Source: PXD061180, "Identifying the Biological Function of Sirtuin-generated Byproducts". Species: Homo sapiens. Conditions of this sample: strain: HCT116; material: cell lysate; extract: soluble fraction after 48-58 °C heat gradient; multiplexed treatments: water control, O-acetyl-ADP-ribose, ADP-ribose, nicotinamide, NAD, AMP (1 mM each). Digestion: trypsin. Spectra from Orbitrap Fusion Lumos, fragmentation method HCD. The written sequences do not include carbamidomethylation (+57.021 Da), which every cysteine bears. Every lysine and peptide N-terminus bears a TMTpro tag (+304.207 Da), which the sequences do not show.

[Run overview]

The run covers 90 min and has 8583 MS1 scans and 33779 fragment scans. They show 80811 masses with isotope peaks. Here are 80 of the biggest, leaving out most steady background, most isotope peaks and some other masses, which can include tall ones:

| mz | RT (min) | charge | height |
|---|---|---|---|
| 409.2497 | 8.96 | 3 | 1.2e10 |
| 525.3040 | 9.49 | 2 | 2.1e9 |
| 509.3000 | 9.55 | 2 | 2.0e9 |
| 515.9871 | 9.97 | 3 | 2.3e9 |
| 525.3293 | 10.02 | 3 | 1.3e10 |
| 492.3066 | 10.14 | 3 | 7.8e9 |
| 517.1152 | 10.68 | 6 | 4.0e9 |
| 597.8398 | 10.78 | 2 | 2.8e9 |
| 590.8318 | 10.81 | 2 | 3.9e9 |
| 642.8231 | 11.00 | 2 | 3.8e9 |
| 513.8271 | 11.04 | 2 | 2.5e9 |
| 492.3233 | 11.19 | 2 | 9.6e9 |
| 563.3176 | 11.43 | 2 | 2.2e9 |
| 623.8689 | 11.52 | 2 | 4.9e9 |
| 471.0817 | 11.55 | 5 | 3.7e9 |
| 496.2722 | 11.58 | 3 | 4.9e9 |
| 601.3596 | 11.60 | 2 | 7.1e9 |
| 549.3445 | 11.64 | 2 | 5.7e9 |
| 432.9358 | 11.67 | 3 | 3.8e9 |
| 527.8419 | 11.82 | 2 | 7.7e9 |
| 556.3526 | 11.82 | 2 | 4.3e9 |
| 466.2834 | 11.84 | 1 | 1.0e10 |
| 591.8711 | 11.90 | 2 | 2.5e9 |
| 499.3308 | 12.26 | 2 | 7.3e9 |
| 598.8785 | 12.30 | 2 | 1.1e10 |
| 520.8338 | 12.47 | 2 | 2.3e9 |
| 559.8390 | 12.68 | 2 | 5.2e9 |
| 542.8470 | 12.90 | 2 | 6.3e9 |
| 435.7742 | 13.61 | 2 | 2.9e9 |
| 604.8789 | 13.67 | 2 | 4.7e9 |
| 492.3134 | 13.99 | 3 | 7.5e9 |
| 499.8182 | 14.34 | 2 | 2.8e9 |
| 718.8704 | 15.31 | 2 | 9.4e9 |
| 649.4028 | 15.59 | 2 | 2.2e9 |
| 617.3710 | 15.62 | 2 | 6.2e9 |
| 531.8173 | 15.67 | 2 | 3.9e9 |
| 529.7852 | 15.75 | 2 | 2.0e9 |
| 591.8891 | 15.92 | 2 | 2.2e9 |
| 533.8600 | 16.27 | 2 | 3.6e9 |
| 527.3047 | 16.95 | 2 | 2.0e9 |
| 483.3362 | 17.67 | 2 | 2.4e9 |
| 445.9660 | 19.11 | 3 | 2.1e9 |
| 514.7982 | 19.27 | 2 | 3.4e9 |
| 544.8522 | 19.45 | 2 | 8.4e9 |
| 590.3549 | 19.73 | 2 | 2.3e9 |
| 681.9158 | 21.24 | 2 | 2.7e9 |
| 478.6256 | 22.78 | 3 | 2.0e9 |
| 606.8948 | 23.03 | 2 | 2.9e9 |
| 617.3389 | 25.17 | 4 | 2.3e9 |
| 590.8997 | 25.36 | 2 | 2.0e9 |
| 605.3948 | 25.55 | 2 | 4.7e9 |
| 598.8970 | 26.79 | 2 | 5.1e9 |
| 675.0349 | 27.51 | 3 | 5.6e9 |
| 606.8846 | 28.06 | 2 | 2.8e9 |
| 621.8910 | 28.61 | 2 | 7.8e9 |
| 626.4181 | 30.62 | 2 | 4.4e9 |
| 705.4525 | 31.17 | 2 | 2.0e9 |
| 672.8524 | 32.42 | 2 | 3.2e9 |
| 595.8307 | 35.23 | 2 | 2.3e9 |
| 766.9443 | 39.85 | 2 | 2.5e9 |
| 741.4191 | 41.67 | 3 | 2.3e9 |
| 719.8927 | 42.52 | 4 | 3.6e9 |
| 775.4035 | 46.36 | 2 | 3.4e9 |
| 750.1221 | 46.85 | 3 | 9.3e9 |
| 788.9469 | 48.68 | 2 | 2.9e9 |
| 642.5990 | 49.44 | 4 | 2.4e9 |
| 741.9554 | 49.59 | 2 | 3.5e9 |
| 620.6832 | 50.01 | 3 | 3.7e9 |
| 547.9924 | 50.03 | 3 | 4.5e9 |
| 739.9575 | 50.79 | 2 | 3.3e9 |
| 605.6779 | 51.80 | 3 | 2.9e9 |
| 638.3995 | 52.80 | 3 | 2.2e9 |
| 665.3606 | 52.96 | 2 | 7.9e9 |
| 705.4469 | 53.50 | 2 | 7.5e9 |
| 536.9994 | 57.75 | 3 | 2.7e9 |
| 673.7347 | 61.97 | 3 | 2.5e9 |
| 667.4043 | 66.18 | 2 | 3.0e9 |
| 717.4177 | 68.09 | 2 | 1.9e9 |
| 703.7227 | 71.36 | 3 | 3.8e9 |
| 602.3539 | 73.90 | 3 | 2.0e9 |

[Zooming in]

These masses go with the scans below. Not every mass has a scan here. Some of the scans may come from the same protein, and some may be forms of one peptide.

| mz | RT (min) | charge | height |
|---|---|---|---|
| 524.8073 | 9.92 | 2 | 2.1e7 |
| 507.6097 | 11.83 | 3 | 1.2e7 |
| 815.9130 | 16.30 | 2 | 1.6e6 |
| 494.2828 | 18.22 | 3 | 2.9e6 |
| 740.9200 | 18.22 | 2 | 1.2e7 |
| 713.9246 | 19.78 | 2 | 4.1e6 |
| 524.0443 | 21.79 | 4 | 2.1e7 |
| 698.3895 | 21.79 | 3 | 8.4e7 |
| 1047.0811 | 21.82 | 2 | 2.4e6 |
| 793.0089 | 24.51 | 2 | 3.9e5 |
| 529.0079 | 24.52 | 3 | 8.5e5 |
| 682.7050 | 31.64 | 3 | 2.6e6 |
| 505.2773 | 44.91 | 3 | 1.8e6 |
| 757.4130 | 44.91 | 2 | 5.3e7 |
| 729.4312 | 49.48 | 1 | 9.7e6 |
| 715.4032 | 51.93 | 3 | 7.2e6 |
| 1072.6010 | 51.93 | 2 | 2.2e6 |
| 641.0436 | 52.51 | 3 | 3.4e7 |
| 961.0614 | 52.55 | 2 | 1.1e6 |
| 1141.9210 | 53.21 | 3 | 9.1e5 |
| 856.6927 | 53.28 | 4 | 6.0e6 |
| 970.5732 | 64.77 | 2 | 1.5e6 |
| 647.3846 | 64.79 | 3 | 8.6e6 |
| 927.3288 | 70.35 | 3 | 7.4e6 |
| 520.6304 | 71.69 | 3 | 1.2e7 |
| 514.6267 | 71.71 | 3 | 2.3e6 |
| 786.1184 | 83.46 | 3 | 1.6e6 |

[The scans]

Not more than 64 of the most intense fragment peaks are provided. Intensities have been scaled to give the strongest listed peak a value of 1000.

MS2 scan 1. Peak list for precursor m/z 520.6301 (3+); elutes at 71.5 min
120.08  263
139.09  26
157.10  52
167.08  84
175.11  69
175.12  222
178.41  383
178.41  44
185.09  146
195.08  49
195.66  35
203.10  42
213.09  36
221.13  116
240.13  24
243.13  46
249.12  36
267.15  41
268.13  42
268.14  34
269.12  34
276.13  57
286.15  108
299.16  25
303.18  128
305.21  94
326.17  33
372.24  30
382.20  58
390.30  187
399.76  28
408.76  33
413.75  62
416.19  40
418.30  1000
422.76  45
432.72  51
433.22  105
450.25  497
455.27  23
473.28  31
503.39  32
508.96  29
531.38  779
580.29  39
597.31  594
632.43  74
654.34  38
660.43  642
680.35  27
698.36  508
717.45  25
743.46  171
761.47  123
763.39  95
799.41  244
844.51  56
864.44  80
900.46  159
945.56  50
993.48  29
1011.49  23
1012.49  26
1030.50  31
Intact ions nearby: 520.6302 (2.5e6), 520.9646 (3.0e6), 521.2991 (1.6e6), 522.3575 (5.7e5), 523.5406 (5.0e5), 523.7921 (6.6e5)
Rank 1: ILETTTFFQR (almost certain, 99%)
From: UDP-glucose:glycoprotein glucosyltransferase 1 (UGGT1, Q9NYU2)
Peak assignments: 418.30 is b1+, 531.38 is b2+, 660.43 is b3+, 597.31 is y4+, 698.36 is y5+, 450.25 is y3+, 120.08 is immonium F, 799.41 is y6+, 175.12 is y1+, 390.30 is a1+, 743.46 is b4-H2O+, 900.46 is y7+, 185.09 is internal TT-H2O, 303.18 is y2+, 761.47 is b4+, 221.13 is internal TF-CO, 286.15 is y2-NH3+, 433.22 is y3-NH3+, 305.21 is cleaved tag, 632.43 is a3+, 175.11 is internal TT-CO, 276.13 is internal FQ, 844.51 is b5-H2O+, 945.56 is b6-H2O+, 243.13 is internal LE, 203.10 is internal TT, 580.29 is y4-NH3+, 249.12 is internal TF, 503.39 is a2+, 680.35 is y5-H2O+, 1012.49 is y8-H2O+ isotope, 299.16 is y4++, 1011.49 is y8-H2O+

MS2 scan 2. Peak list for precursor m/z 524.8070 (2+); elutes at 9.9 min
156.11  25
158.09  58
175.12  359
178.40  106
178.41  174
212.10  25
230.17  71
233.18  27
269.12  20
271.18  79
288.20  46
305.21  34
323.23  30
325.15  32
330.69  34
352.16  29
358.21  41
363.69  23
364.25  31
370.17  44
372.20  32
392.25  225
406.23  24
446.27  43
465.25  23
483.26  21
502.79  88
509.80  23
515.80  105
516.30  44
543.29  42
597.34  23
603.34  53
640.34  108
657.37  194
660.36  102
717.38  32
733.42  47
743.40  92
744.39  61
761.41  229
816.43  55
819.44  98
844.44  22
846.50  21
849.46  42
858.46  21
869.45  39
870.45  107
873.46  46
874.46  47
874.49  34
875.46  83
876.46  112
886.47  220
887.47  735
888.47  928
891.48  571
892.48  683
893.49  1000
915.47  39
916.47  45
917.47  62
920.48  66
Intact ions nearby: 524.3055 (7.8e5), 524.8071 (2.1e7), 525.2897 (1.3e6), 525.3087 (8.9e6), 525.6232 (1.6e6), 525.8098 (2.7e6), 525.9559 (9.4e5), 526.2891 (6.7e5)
Rank 1: SPNGTIR (almost certain, 98%)
From: Isocitrate dehydrogenase [NADP] cytoplasmic (IDH1, O75874) (or a close relative)
Peak assignments: 175.12 is y1+, 761.41 is b5+, 392.25 is b1+, 657.37 is y6+, 640.34 is y6-NH3+, 515.80 is p-H2O++, 660.36 is b4+, 743.40 is b5-H2O+, 271.18 is y2-NH3+, 158.09 is y1-NH3+, 603.34 is b3+, 733.42 is a5+, 288.20 is y2+, 370.17 is internal PNGT, 516.30 is p-NH3++, 446.27 is y4+, 543.29 is y5-NH3+, 874.49 is b6+, 305.21 is cleaved tag, 364.25 is a1+, 483.26 is internal PNGTI, 846.50 is a6+, 269.12 is internal PNG

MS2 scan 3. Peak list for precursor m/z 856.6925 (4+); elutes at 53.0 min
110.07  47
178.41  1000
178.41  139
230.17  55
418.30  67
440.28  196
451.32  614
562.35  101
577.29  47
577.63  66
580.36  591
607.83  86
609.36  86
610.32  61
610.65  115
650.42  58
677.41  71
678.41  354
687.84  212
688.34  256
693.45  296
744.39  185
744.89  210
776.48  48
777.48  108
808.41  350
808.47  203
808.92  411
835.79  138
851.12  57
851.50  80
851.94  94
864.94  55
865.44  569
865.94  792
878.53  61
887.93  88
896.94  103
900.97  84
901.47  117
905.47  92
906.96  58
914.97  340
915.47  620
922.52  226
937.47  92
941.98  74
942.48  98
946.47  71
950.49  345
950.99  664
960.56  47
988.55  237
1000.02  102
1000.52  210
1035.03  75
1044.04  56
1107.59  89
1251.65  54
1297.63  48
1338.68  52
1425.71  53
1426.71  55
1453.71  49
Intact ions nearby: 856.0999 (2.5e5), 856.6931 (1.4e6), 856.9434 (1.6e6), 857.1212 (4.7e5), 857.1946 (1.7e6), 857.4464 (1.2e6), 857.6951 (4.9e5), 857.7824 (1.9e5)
Rank 1: LFATNHPECLQNVAVSSGSGQNDLEK (almost certain, 99%)
From: GMP reductase 1 (GMPR, P36959)
Peak assignments: 865.94 is b12++ isotope, 950.99 is b14++ isotope, 915.47 is b13++ isotope, 451.32 is y1+, 580.36 is y2+, 865.44 is b12++, 808.92 is b11++ isotope, 808.41 is b11++, 950.49 is b14++, 914.97 is b13++, 693.45 is y3+, 688.34 is b9++ isotope, 988.55 is b6+, 922.52 is y5+, 687.84 is b9++, 1000.52 is b15++ isotope, 744.89 is b10++ isotope, 808.47 is y4+, 744.39 is b10++, 1000.02 is b15++, 562.35 is y2-H2O+, 942.48 is b14-NH3++ isotope, 1107.59 is y7+, 607.83 is b8++, 851.50 is b5+, 1035.03 is b16-NH3++, 941.98 is b14-NH3++, 418.30 is b1+, 1426.71 is y11+ isotope, 1251.65 is y9+, 1425.71 is y11+, 1338.68 is y10+, 110.07 is immonium H, 960.56 is a6+

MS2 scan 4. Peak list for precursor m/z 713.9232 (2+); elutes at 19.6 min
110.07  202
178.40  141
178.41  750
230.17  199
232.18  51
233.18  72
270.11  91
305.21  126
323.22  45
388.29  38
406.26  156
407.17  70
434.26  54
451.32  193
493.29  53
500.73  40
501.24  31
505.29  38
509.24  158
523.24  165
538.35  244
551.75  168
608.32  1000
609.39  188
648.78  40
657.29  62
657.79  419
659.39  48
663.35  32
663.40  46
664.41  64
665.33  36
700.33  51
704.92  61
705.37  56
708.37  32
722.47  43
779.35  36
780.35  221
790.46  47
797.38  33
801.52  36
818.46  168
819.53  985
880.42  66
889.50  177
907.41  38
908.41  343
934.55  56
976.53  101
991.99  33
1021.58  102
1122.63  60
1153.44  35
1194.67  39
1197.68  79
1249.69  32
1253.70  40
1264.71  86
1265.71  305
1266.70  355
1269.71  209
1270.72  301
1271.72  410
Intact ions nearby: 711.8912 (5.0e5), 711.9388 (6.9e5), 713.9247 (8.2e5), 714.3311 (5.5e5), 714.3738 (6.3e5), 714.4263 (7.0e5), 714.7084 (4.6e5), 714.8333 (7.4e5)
Rank 1: TSDPLASK (almost certain, 99%)
From: Glutamine and serine-rich protein 1 (QSER1, Q2KHR3)
Peak assignments: 608.32 is b3+, 819.53 is y5+, 538.35 is y2+, 451.32 is y1+, 609.39 is y3+, 889.50 is b6+, 818.46 is b5+, 406.26 is b1+, 305.21 is cleaved tag, 1021.58 is y7+, 976.53 is b7+, 704.92 is p-H2O++, 705.37 is b4+, 934.55 is y6+, 493.29 is b2+, 790.46 is a5+, 722.47 is y4+, 801.52 is y5-H2O+

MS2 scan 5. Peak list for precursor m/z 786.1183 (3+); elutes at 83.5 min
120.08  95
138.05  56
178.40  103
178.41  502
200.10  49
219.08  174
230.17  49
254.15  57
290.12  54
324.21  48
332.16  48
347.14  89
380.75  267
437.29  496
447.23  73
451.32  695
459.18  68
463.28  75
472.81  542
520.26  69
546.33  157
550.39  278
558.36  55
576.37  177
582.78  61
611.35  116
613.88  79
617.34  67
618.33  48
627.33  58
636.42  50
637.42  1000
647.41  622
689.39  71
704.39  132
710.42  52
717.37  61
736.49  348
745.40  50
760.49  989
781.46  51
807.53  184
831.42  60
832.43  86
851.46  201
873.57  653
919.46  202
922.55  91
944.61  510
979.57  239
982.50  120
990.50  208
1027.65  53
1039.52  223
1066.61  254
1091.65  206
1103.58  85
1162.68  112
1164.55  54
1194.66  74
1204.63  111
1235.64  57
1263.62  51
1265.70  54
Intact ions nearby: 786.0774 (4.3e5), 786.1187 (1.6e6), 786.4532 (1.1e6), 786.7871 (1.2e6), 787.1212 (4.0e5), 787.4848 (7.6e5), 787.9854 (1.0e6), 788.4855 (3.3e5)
Rank 1: SALALLAM[+15.9949]AQSGDAVSVK (almost certain, 99%)
From: Glutamine and serine-rich protein 1 (QSER1, Q2KHR3)
Peak assignments: 637.42 is y3+, 760.49 is b5+, 451.32 is y1+, 873.57 is b6+, 647.41 is b4+, 944.61 is b7+, 736.49 is y4+, 550.39 is y2+, 1066.61 is y8+, 979.57 is y7+, 1091.65 is b8+, 807.53 is y5+, 576.37 is b3+, 219.08 is internal AM[+15.9949], 1162.68 is b9+, 922.55 is y6+, 347.14 is internal M[+15.9949]AQ, 463.28 is b2+, 1194.66 is y9+, 558.36 is b3-H2O+, 290.12 is internal AM[+15.9949]A, 1265.70 is y10+, 1027.65 is b8-CH4SO+, 200.10 is internal AQ, 332.16 is internal LAM[+15.9949]
Likely interfering peptide: DAPEGGFDAVLQAAVCK, 3+, precursor 786.09. Ions: 611.35 is y2+, 710.42 is y3+, 717.37 is b4+, 781.46 is y4+, 831.42 is b6+, 1164.55 is b9+, 1263.62 is b10+

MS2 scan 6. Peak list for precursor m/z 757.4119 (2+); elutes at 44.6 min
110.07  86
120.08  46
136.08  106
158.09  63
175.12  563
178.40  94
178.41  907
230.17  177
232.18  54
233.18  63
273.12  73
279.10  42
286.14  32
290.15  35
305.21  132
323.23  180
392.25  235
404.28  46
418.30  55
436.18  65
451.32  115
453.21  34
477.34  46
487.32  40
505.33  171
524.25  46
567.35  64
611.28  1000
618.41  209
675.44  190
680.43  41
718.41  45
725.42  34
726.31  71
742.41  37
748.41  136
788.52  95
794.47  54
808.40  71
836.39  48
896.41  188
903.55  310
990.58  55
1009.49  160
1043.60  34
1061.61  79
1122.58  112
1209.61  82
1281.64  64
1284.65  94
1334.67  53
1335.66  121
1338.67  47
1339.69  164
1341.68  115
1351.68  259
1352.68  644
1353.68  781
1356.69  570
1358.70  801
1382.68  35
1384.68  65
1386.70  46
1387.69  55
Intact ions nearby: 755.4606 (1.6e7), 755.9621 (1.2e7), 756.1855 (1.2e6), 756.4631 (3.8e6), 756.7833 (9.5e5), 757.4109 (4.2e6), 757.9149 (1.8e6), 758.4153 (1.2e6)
Rank 1: SILGIDSAYDR (almost certain, 99%)
From: UDP-glucose:glycoprotein glucosyltransferase 1 (UGGT1, Q9NYU2)
Peak assignments: 611.28 is y5+, 175.12 is y1+, 903.55 is b6+, 392.25 is b1+, 618.41 is b3+, 675.44 is b4+, 896.41 is y8+, 505.33 is b2+, 1339.69 is b10+, 1009.49 is y9+, 748.41 is p-H2O++, 305.21 is cleaved tag, 1122.58 is y10+, 136.08 is immonium Y, 788.52 is b5+, 1061.61 is b8+, 273.12 is y2-NH3+, 726.31 is y6+, 436.18 is y3-NH3+, 158.09 is y1-NH3+, 990.58 is b7+, 524.25 is y4+, 477.34 is a2+, 279.10 is internal YD, 487.32 is b2-H2O+, 290.15 is y2+, 453.21 is y3+, 1043.60 is b8-H2O+, 286.14 is internal GID

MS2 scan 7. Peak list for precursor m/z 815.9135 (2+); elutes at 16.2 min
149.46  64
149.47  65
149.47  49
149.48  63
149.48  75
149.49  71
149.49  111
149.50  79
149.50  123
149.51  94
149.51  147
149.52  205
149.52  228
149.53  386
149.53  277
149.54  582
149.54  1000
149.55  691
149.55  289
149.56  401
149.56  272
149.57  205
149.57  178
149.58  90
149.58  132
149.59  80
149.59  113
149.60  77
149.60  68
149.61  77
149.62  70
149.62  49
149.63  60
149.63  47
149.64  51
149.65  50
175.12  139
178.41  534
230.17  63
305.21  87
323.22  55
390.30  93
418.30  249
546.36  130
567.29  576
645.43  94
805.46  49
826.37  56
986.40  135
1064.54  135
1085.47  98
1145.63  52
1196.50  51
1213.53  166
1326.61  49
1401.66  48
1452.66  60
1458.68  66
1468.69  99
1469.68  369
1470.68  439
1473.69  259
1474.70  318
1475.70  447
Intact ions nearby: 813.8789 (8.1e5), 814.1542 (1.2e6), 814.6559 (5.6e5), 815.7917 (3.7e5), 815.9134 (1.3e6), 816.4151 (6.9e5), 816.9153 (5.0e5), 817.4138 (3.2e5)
Rank 1: LQVCGSDGATYR (almost certain, 99%)
From: Follistatin-related protein 3 (FSTL3, O95633)
Peak assignments: 567.29 is y5+, 418.30 is b1+, 1213.53 is y11+, 175.12 is y1+, 1064.54 is b7+, 986.40 is y9+, 546.36 is b2+, 1085.47 is y10+, 645.43 is b3+, 390.30 is a1+, 305.21 is cleaved tag, 826.37 is y8+, 1196.50 is y11-NH3+, 805.46 is b4+

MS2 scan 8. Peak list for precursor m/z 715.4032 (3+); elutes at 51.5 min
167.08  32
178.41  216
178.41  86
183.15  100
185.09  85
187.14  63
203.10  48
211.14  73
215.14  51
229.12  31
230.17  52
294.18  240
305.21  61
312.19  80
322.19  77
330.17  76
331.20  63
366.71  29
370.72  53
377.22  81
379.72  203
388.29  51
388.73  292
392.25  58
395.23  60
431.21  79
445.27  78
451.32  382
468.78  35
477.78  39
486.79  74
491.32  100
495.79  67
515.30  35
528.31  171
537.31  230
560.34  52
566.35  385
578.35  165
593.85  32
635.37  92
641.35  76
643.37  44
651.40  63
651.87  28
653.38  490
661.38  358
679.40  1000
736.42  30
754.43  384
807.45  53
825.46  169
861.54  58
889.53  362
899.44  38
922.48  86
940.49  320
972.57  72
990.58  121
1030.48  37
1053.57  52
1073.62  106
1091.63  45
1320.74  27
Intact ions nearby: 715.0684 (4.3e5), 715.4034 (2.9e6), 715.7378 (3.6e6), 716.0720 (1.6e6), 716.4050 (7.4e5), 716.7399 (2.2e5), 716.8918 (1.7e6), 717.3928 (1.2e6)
Rank 1: SVSTPLTTLDATSDK (almost certain, 99%)
From: Glutamine and serine-rich protein 1 (QSER1, Q2KHR3)
Peak assignments: 679.40 is b4+, 653.38 is y3+, 566.35 is y2+, 754.43 is y4+, 451.32 is y1+, 889.53 is b6+, 661.38 is b4-H2O+, 940.49 is y6+, 294.18 is internal TPL-H2O, 825.46 is y5+, 578.35 is b3+, 990.58 is b7+, 1073.62 is b8-H2O+, 183.15 is internal PL-CO, 491.32 is b2+, 635.37 is y3-H2O+, 922.48 is y6-H2O+, 185.09 is internal TT-H2O, 312.19 is internal TPL, 431.21 is internal TTLD, 641.35 is internal PLTTLD, 330.17 is internal TLD, 211.14 is internal PL, 972.57 is b7-H2O+, 651.40 is a4+, 187.14 is internal LT-CO, 305.21 is cleaved tag, 392.25 is b1+, 861.54 is a6+, 807.45 is y5-H2O+, 1053.57 is y7+, 560.34 is b3-H2O+, 215.14 is internal LT, 203.10 is internal TT, 1091.63 is b8+, 229.12 is internal LD, 736.42 is y4-H2O+

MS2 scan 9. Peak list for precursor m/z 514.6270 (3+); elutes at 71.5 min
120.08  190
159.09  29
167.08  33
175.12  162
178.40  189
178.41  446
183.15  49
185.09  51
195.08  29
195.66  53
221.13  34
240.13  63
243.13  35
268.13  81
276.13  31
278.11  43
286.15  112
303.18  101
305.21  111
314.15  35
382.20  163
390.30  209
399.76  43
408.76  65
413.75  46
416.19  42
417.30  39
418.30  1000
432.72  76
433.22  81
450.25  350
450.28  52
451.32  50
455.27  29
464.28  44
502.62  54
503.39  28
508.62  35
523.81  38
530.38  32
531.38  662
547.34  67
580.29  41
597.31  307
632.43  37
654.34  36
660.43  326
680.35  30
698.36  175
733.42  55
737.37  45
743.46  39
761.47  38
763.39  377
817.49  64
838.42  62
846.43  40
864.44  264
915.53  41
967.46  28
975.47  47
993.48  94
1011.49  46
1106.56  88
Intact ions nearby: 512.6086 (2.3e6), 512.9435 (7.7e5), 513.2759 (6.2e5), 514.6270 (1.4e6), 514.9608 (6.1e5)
Compared with scan 1, the neutral mass is about 18.01 Da lighter. The peaks in common include scan 1's b2+, b3+, b4+, y1+, y2+, y3+, y4+ and y5+.
Rank 1: ILETT[-18.0106]TFFQR (more likely than not, 80%); alternatively ILET[-18.0106]TTFFQR (less likely, 5%)
From: UDP-glucose:glycoprotein glucosyltransferase 1 (UGGT1, Q9NYU2)
Peak assignments (best match): 418.30 is b1+, 531.38 is b2+, 763.39 is y6-H2O+, 450.25 is y3+, 660.43 is b3+, 597.31 is y4+, 864.44 is y7-H2O+, 390.30 is a1+, 120.08 is immonium F, 698.36 is y5+, 382.20 is y6-H2O++, 175.12 is y1+, 286.15 is y2-NH3+, 305.21 is cleaved tag, 303.18 is y2+, 993.48 is y8-H2O+, 1106.56 is y9-H2O+, 433.22 is y3-NH3+, 432.72 is y7-H2O++, 185.09 is internal TT[-18.0106], 1011.49 is y8+, 580.29 is y4-NH3+, 743.46 is b4-H2O+, 761.47 is b4+, 632.43 is a3+, 243.13 is internal LE, 508.62 is p-H2O+++, 167.08 is internal TT[-18.0106]-H2O, 276.13 is internal FQ, 680.35 is y5-H2O+, 503.39 is a2+

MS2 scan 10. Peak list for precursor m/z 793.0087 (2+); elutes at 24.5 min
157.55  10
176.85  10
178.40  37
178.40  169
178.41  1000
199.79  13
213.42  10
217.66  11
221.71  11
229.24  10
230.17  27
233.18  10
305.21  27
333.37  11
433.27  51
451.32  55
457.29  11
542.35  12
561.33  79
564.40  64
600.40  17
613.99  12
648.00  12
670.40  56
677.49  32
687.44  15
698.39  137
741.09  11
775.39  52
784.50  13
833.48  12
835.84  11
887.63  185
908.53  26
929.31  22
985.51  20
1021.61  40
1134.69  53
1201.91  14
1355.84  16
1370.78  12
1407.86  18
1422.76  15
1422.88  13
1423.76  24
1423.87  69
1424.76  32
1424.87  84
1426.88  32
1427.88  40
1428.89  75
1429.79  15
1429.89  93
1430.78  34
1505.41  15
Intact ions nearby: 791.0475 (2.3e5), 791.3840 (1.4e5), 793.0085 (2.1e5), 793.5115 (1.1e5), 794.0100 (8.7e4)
Rank 1: QQHPLILK (almost certain, 98%)
From: Glutamine and serine-rich protein 1 (QSER1, Q2KHR3)
Peak assignments: 887.63 is y5+, 698.39 is b3+, 561.33 is b2+, 564.40 is y2+, 670.40 is a3+, 451.32 is y1+, 1134.69 is b7+, 433.27 is b1+, 1021.61 is b6+, 677.49 is y3+, 305.21 is cleaved tag, 908.53 is b5+, 784.50 is p-NH3++

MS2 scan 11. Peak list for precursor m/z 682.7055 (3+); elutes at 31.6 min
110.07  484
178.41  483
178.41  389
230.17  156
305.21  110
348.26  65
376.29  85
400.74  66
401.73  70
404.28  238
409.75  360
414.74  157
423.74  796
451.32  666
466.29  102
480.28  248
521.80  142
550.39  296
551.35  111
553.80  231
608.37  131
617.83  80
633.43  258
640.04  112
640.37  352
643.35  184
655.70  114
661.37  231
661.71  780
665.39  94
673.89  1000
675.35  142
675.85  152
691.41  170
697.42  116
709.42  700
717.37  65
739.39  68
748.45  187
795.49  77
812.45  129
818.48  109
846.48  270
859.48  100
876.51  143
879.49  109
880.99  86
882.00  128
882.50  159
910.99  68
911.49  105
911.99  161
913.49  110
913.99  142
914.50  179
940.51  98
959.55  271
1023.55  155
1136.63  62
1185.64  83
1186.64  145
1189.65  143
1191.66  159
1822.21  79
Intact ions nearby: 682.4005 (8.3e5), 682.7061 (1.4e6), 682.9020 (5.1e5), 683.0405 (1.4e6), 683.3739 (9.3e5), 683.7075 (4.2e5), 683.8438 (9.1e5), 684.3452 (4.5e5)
Rank 1: VFGTHLM[+15.9949]QDM[+15.9949]VK (almost certain, 99%)
From: N-alpha-acetyltransferase 35, NatC auxiliary subunit (NAA35, Q5VZE5)
Peak assignments: 423.74 is b5++, 709.42 is b4+, 451.32 is y1+, 110.07 is immonium H, 550.39 is y2+, 846.48 is b5+, 633.43 is y3-CH4SO+, 480.28 is b6++, 404.28 is b1+, 553.80 is b7++, 661.37 is p-CH4SO+++, 748.45 is y4-CH4SO+, 691.41 is b4-H2O+, 414.74 is b5-H2O++, 1023.55 is y6-CH4SO+, 675.85 is b9++ isotope, 876.51 is y5-CH4SO+, 675.35 is b9++, 608.37 is b3+, 812.45 is y4+, 697.42 is y3+, 551.35 is b2+, 305.21 is cleaved tag, 818.48 is a5+, 940.51 is y5+, 376.29 is a1+, 617.83 is b8++, 1136.63 is y7-CH4SO+

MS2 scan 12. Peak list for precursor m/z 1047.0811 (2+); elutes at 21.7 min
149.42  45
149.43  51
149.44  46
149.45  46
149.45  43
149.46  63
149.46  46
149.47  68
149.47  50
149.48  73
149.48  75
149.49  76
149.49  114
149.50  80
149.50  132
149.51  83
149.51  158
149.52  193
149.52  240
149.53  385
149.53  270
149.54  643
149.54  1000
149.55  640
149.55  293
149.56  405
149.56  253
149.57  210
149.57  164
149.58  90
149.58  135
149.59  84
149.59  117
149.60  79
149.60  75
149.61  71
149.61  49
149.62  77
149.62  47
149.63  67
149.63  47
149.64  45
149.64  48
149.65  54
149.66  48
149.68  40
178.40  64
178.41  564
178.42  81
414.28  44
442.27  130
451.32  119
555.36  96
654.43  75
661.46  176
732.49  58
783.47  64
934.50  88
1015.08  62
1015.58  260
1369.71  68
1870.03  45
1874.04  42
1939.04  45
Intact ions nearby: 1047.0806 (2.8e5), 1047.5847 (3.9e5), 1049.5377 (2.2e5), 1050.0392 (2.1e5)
Rank 1: HLVESTNEM[+15.9949]APLK (highly likely, 90%)
From: UDP-glucose:glycoprotein glucosyltransferase 1 (UGGT1, Q9NYU2)
Peak assignments: 661.46 is y3+, 442.27 is b1+, 451.32 is y1+, 555.36 is b2+, 654.43 is b3+, 783.47 is b4+, 1015.08 is p-CH4SO++, 732.49 is y4+, 414.28 is a1+

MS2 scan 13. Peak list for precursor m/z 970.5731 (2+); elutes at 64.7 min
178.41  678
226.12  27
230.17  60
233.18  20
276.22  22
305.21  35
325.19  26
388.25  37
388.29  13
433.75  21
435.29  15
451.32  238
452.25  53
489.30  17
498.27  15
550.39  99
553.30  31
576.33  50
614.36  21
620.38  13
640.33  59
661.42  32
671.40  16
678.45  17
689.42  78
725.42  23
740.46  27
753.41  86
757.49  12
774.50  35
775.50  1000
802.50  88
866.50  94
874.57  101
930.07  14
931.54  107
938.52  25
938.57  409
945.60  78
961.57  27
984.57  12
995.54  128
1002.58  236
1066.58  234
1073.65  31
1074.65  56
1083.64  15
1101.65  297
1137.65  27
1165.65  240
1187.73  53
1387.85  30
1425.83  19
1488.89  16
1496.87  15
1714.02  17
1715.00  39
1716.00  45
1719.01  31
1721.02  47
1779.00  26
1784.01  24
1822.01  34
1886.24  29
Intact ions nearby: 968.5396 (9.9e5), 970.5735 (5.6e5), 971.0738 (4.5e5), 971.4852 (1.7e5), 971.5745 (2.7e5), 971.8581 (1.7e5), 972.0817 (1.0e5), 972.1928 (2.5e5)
Rank 1: M[+15.9949]TSILEAVPQVK (almost certain, 99%)
From: GMP reductase 1 (GMPR, P36959)
Peak assignments: 775.50 is y4+, 938.57 is p-CH4SO++, 1101.65 is b8-CH4SO+, 1165.65 is b8+, 451.32 is y1+, 1002.58 is b7-CH4SO+, 1066.58 is b7+, 995.54 is b6+, 931.54 is b6-CH4SO+, 874.57 is y5+, 550.39 is y2+, 866.50 is b5+, 802.50 is b5-CH4SO+, 753.41 is b4+, 945.60 is y6+, 689.42 is b4-CH4SO+, 640.33 is b3+, 1074.65 is y7+, 452.25 is b1+, 1187.73 is y8+, 576.33 is b3-CH4SO+, 305.21 is cleaved tag, 661.42 is y3-NH3+, 553.30 is b2+, 1387.85 is y10+, 961.57 is p-H2O++, 1137.65 is a8+, 226.12 is internal PQ, 325.19 is internal VPQ, 725.42 is a4+, 1425.83 is b11-CH4SO+, 489.30 is b2-CH4SO+, 678.45 is y3+, 1488.89 is y11+, 757.49 is y4-H2O+

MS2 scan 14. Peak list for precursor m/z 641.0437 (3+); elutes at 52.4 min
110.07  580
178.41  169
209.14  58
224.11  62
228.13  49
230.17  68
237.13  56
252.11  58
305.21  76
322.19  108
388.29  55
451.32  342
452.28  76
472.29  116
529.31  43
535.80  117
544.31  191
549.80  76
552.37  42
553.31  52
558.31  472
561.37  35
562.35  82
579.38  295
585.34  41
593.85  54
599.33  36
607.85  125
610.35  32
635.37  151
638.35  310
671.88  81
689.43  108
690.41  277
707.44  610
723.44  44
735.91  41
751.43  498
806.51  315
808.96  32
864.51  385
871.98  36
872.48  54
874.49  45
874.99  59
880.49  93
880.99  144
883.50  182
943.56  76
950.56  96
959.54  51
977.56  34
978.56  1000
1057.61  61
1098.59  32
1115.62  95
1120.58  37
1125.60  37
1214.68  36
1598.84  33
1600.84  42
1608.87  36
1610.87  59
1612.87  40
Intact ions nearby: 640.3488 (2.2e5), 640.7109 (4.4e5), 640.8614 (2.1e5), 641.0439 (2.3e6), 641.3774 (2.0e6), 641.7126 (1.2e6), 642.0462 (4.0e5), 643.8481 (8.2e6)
Rank 1: FGELLNHVQQK (almost certain, 99%)
From: Glutamine and serine-rich protein 1 (QSER1, Q2KHR3)
Peak assignments: 978.56 is b6+, 707.44 is y3+, 110.07 is immonium H, 751.43 is b4+, 558.31 is b7++, 864.51 is b5+, 451.32 is y1+, 806.51 is y4+, 638.35 is b3+, 579.38 is y2+, 690.41 is y3-NH3+, 635.37 is p-NH3+++, 607.85 is b8++, 472.29 is y5++, 689.43 is y3-H2O+, 950.56 is a6+, 1115.62 is b7+, 562.35 is y2-NH3+, 671.88 is b9++, 943.56 is y5+, 549.80 is b7-NH3++, 452.28 is b1+, 305.21 is cleaved tag, 224.11 is internal NH-CO, 1057.61 is y6+, 252.11 is internal NH, 209.14 is internal HV-CO, 237.13 is internal HV, 228.13 is internal LN, 723.44 is a4+, 529.31 is y6++, 735.91 is b10++, 599.33 is b8-NH3++, 1214.68 is b8+, 561.37 is y2-H2O+, 610.35 is a3+, 1098.59 is b7-NH3+

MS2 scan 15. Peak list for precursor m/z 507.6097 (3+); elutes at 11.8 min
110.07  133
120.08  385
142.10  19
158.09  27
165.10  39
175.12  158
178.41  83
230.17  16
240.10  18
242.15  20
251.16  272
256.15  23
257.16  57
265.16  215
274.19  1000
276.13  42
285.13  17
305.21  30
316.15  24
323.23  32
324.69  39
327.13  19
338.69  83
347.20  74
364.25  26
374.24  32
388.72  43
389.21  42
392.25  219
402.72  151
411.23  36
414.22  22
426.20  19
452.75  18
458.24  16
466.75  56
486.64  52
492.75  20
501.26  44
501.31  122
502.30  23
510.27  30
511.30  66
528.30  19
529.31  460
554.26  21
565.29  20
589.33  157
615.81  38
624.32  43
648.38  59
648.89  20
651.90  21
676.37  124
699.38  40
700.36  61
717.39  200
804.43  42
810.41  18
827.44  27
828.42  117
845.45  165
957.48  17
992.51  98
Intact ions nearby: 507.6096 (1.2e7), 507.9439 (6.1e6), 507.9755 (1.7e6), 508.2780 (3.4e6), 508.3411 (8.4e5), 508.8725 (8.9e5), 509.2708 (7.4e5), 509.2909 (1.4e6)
Rank 1: SHFQQSLDVR (almost certain, 99%)
From: Glutamine and serine-rich protein 1 (QSER1, Q2KHR3)
Peak assignments: 274.19 is y2+, 529.31 is b2+, 120.08 is immonium F, 392.25 is b1+, 265.16 is b2++, 717.39 is y6+, 845.45 is y7+, 175.12 is y1+, 589.33 is y5+, 402.72 is b4++, 110.07 is immonium H, 676.37 is b3+, 501.31 is a2+, 828.42 is y7-NH3+, 992.51 is y8+, 338.69 is b3++, 511.30 is b2-H2O+, 700.36 is y6-NH3+, 648.38 is a3+, 257.16 is y2-NH3+, 466.75 is b5++, 501.26 is b6-H2O++, 624.32 is b8++, 389.21 is y3+, 804.43 is b4+, 276.13 is internal FQ, 699.38 is y6-H2O+, 615.81 is b8-NH3++, 305.21 is cleaved tag, 510.27 is b6++, 827.44 is y7-H2O+, 158.09 is y1-NH3+, 364.25 is a1+, 316.15 is internal SLD, 502.30 is y4+, 256.15 is b2-H2O++, 414.22 is y7-H2O++, 565.29 is y9++, 285.13 is internal HF, 458.24 is b5-NH3++

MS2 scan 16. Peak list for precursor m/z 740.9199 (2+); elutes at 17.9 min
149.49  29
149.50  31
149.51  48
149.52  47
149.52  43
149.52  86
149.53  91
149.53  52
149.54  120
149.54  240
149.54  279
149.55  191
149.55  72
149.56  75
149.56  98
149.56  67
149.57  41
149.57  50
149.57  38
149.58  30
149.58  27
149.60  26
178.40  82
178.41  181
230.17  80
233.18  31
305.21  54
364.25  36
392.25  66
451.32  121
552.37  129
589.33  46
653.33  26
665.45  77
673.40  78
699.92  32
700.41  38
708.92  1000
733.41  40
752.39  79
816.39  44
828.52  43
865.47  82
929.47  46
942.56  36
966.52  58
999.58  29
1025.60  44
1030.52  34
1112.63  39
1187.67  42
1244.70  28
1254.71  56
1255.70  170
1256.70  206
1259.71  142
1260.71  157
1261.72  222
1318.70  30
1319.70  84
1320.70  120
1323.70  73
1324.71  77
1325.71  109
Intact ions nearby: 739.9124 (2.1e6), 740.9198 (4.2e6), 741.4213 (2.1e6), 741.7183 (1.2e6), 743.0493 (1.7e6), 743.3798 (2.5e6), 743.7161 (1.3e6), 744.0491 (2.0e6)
Rank 1: SM[+15.9949]NYLTK (highly likely, 90%)
From: UDP-glucose:glycoprotein glucosyltransferase 1 (UGGT1, Q9NYU2)
Peak assignments: 708.92 is p-CH4SO++, 552.37 is y2+, 451.32 is y1+, 865.47 is b5-CH4SO+, 752.39 is b4-CH4SO+, 665.45 is y3+, 392.25 is b1+, 966.52 is b6-CH4SO+, 305.21 is cleaved tag, 589.33 is b3-CH4SO+, 929.47 is b5+, 816.39 is b4+, 1025.60 is y6-CH4SO+, 828.52 is y4+, 942.56 is y5+, 364.25 is a1+, 1030.52 is b6+, 653.33 is b3+

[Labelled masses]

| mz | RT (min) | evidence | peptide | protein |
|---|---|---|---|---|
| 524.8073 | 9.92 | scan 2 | SPNGTIR | IDH1 (or a close relative) |
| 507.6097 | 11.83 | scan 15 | SHFQQSLDVR | QSER1 |
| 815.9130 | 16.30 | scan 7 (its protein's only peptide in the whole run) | LQVCGSDGATYR | FSTL3 (rests on one peptide) |
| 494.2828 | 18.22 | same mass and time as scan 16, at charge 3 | SM[+15.9949]NYLTK | UGGT1 |
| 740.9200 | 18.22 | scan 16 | SM[+15.9949]NYLTK | UGGT1 |
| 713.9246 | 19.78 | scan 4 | TSDPLASK | QSER1 |
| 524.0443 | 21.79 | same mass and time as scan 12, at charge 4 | HLVESTNEM[+15.9949]APLK | UGGT1 |
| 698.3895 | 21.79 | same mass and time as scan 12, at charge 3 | HLVESTNEM[+15.9949]APLK | UGGT1 |
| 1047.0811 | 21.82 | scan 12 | HLVESTNEM[+15.9949]APLK | UGGT1 |
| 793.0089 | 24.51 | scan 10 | QQHPLILK | QSER1 |
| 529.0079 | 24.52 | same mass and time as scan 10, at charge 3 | QQHPLILK | QSER1 |
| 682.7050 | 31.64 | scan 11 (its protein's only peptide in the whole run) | VFGTHLM[+15.9949]QDM[+15.9949]VK | NAA35 (rests on one peptide) |
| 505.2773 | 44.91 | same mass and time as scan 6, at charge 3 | SILGIDSAYDR | UGGT1 |
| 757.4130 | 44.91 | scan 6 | SILGIDSAYDR | UGGT1 |
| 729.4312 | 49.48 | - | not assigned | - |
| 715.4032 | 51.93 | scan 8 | SVSTPLTTLDATSDK | QSER1 |
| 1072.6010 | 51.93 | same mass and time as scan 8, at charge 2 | SVSTPLTTLDATSDK | QSER1 |
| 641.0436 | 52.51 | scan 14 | FGELLNHVQQK | QSER1 |
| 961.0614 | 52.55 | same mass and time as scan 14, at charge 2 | FGELLNHVQQK | QSER1 |
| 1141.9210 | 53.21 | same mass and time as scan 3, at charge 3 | LFATNHPECLQNVAVSSGSGQNDLEK | GMPR |
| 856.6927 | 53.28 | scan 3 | LFATNHPECLQNVAVSSGSGQNDLEK | GMPR |
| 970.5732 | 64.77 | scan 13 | M[+15.9949]TSILEAVPQVK | GMPR |
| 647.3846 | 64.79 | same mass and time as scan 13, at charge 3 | M[+15.9949]TSILEAVPQVK | GMPR |
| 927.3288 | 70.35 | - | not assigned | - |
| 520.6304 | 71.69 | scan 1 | ILETTTFFQR | UGGT1 |
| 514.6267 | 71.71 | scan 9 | ILETT[-18.0106]TFFQR (site uncertain) | UGGT1 |
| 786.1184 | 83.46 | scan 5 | SALALLAM[+15.9949]AQSGDAVSVK | QSER1 |

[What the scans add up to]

- Scans 1, 6, 9, 12 and 16: 4 peptides of UDP-glucose:glycoprotein glucosyltransferase 1 (UGGT1, Q9NYU2). These scans cover residues 307-319, 604-614, 659-668 and 738-744 of its 1555 residues.
- Scans 3 and 13: 2 peptides of GMP reductase 1 (GMPR, P36959). These scans cover residues 87-124 of its 345 residues.
- Scans 4, 5, 8, 10, 14 and 15: 6 peptides of Glutamine and serine-rich protein 1 (QSER1, Q2KHR3). These scans cover residues 678-685, 888-897, 1041-1058, 1245-1259, 1467-1474 and 1723-1733 of its 1735 residues.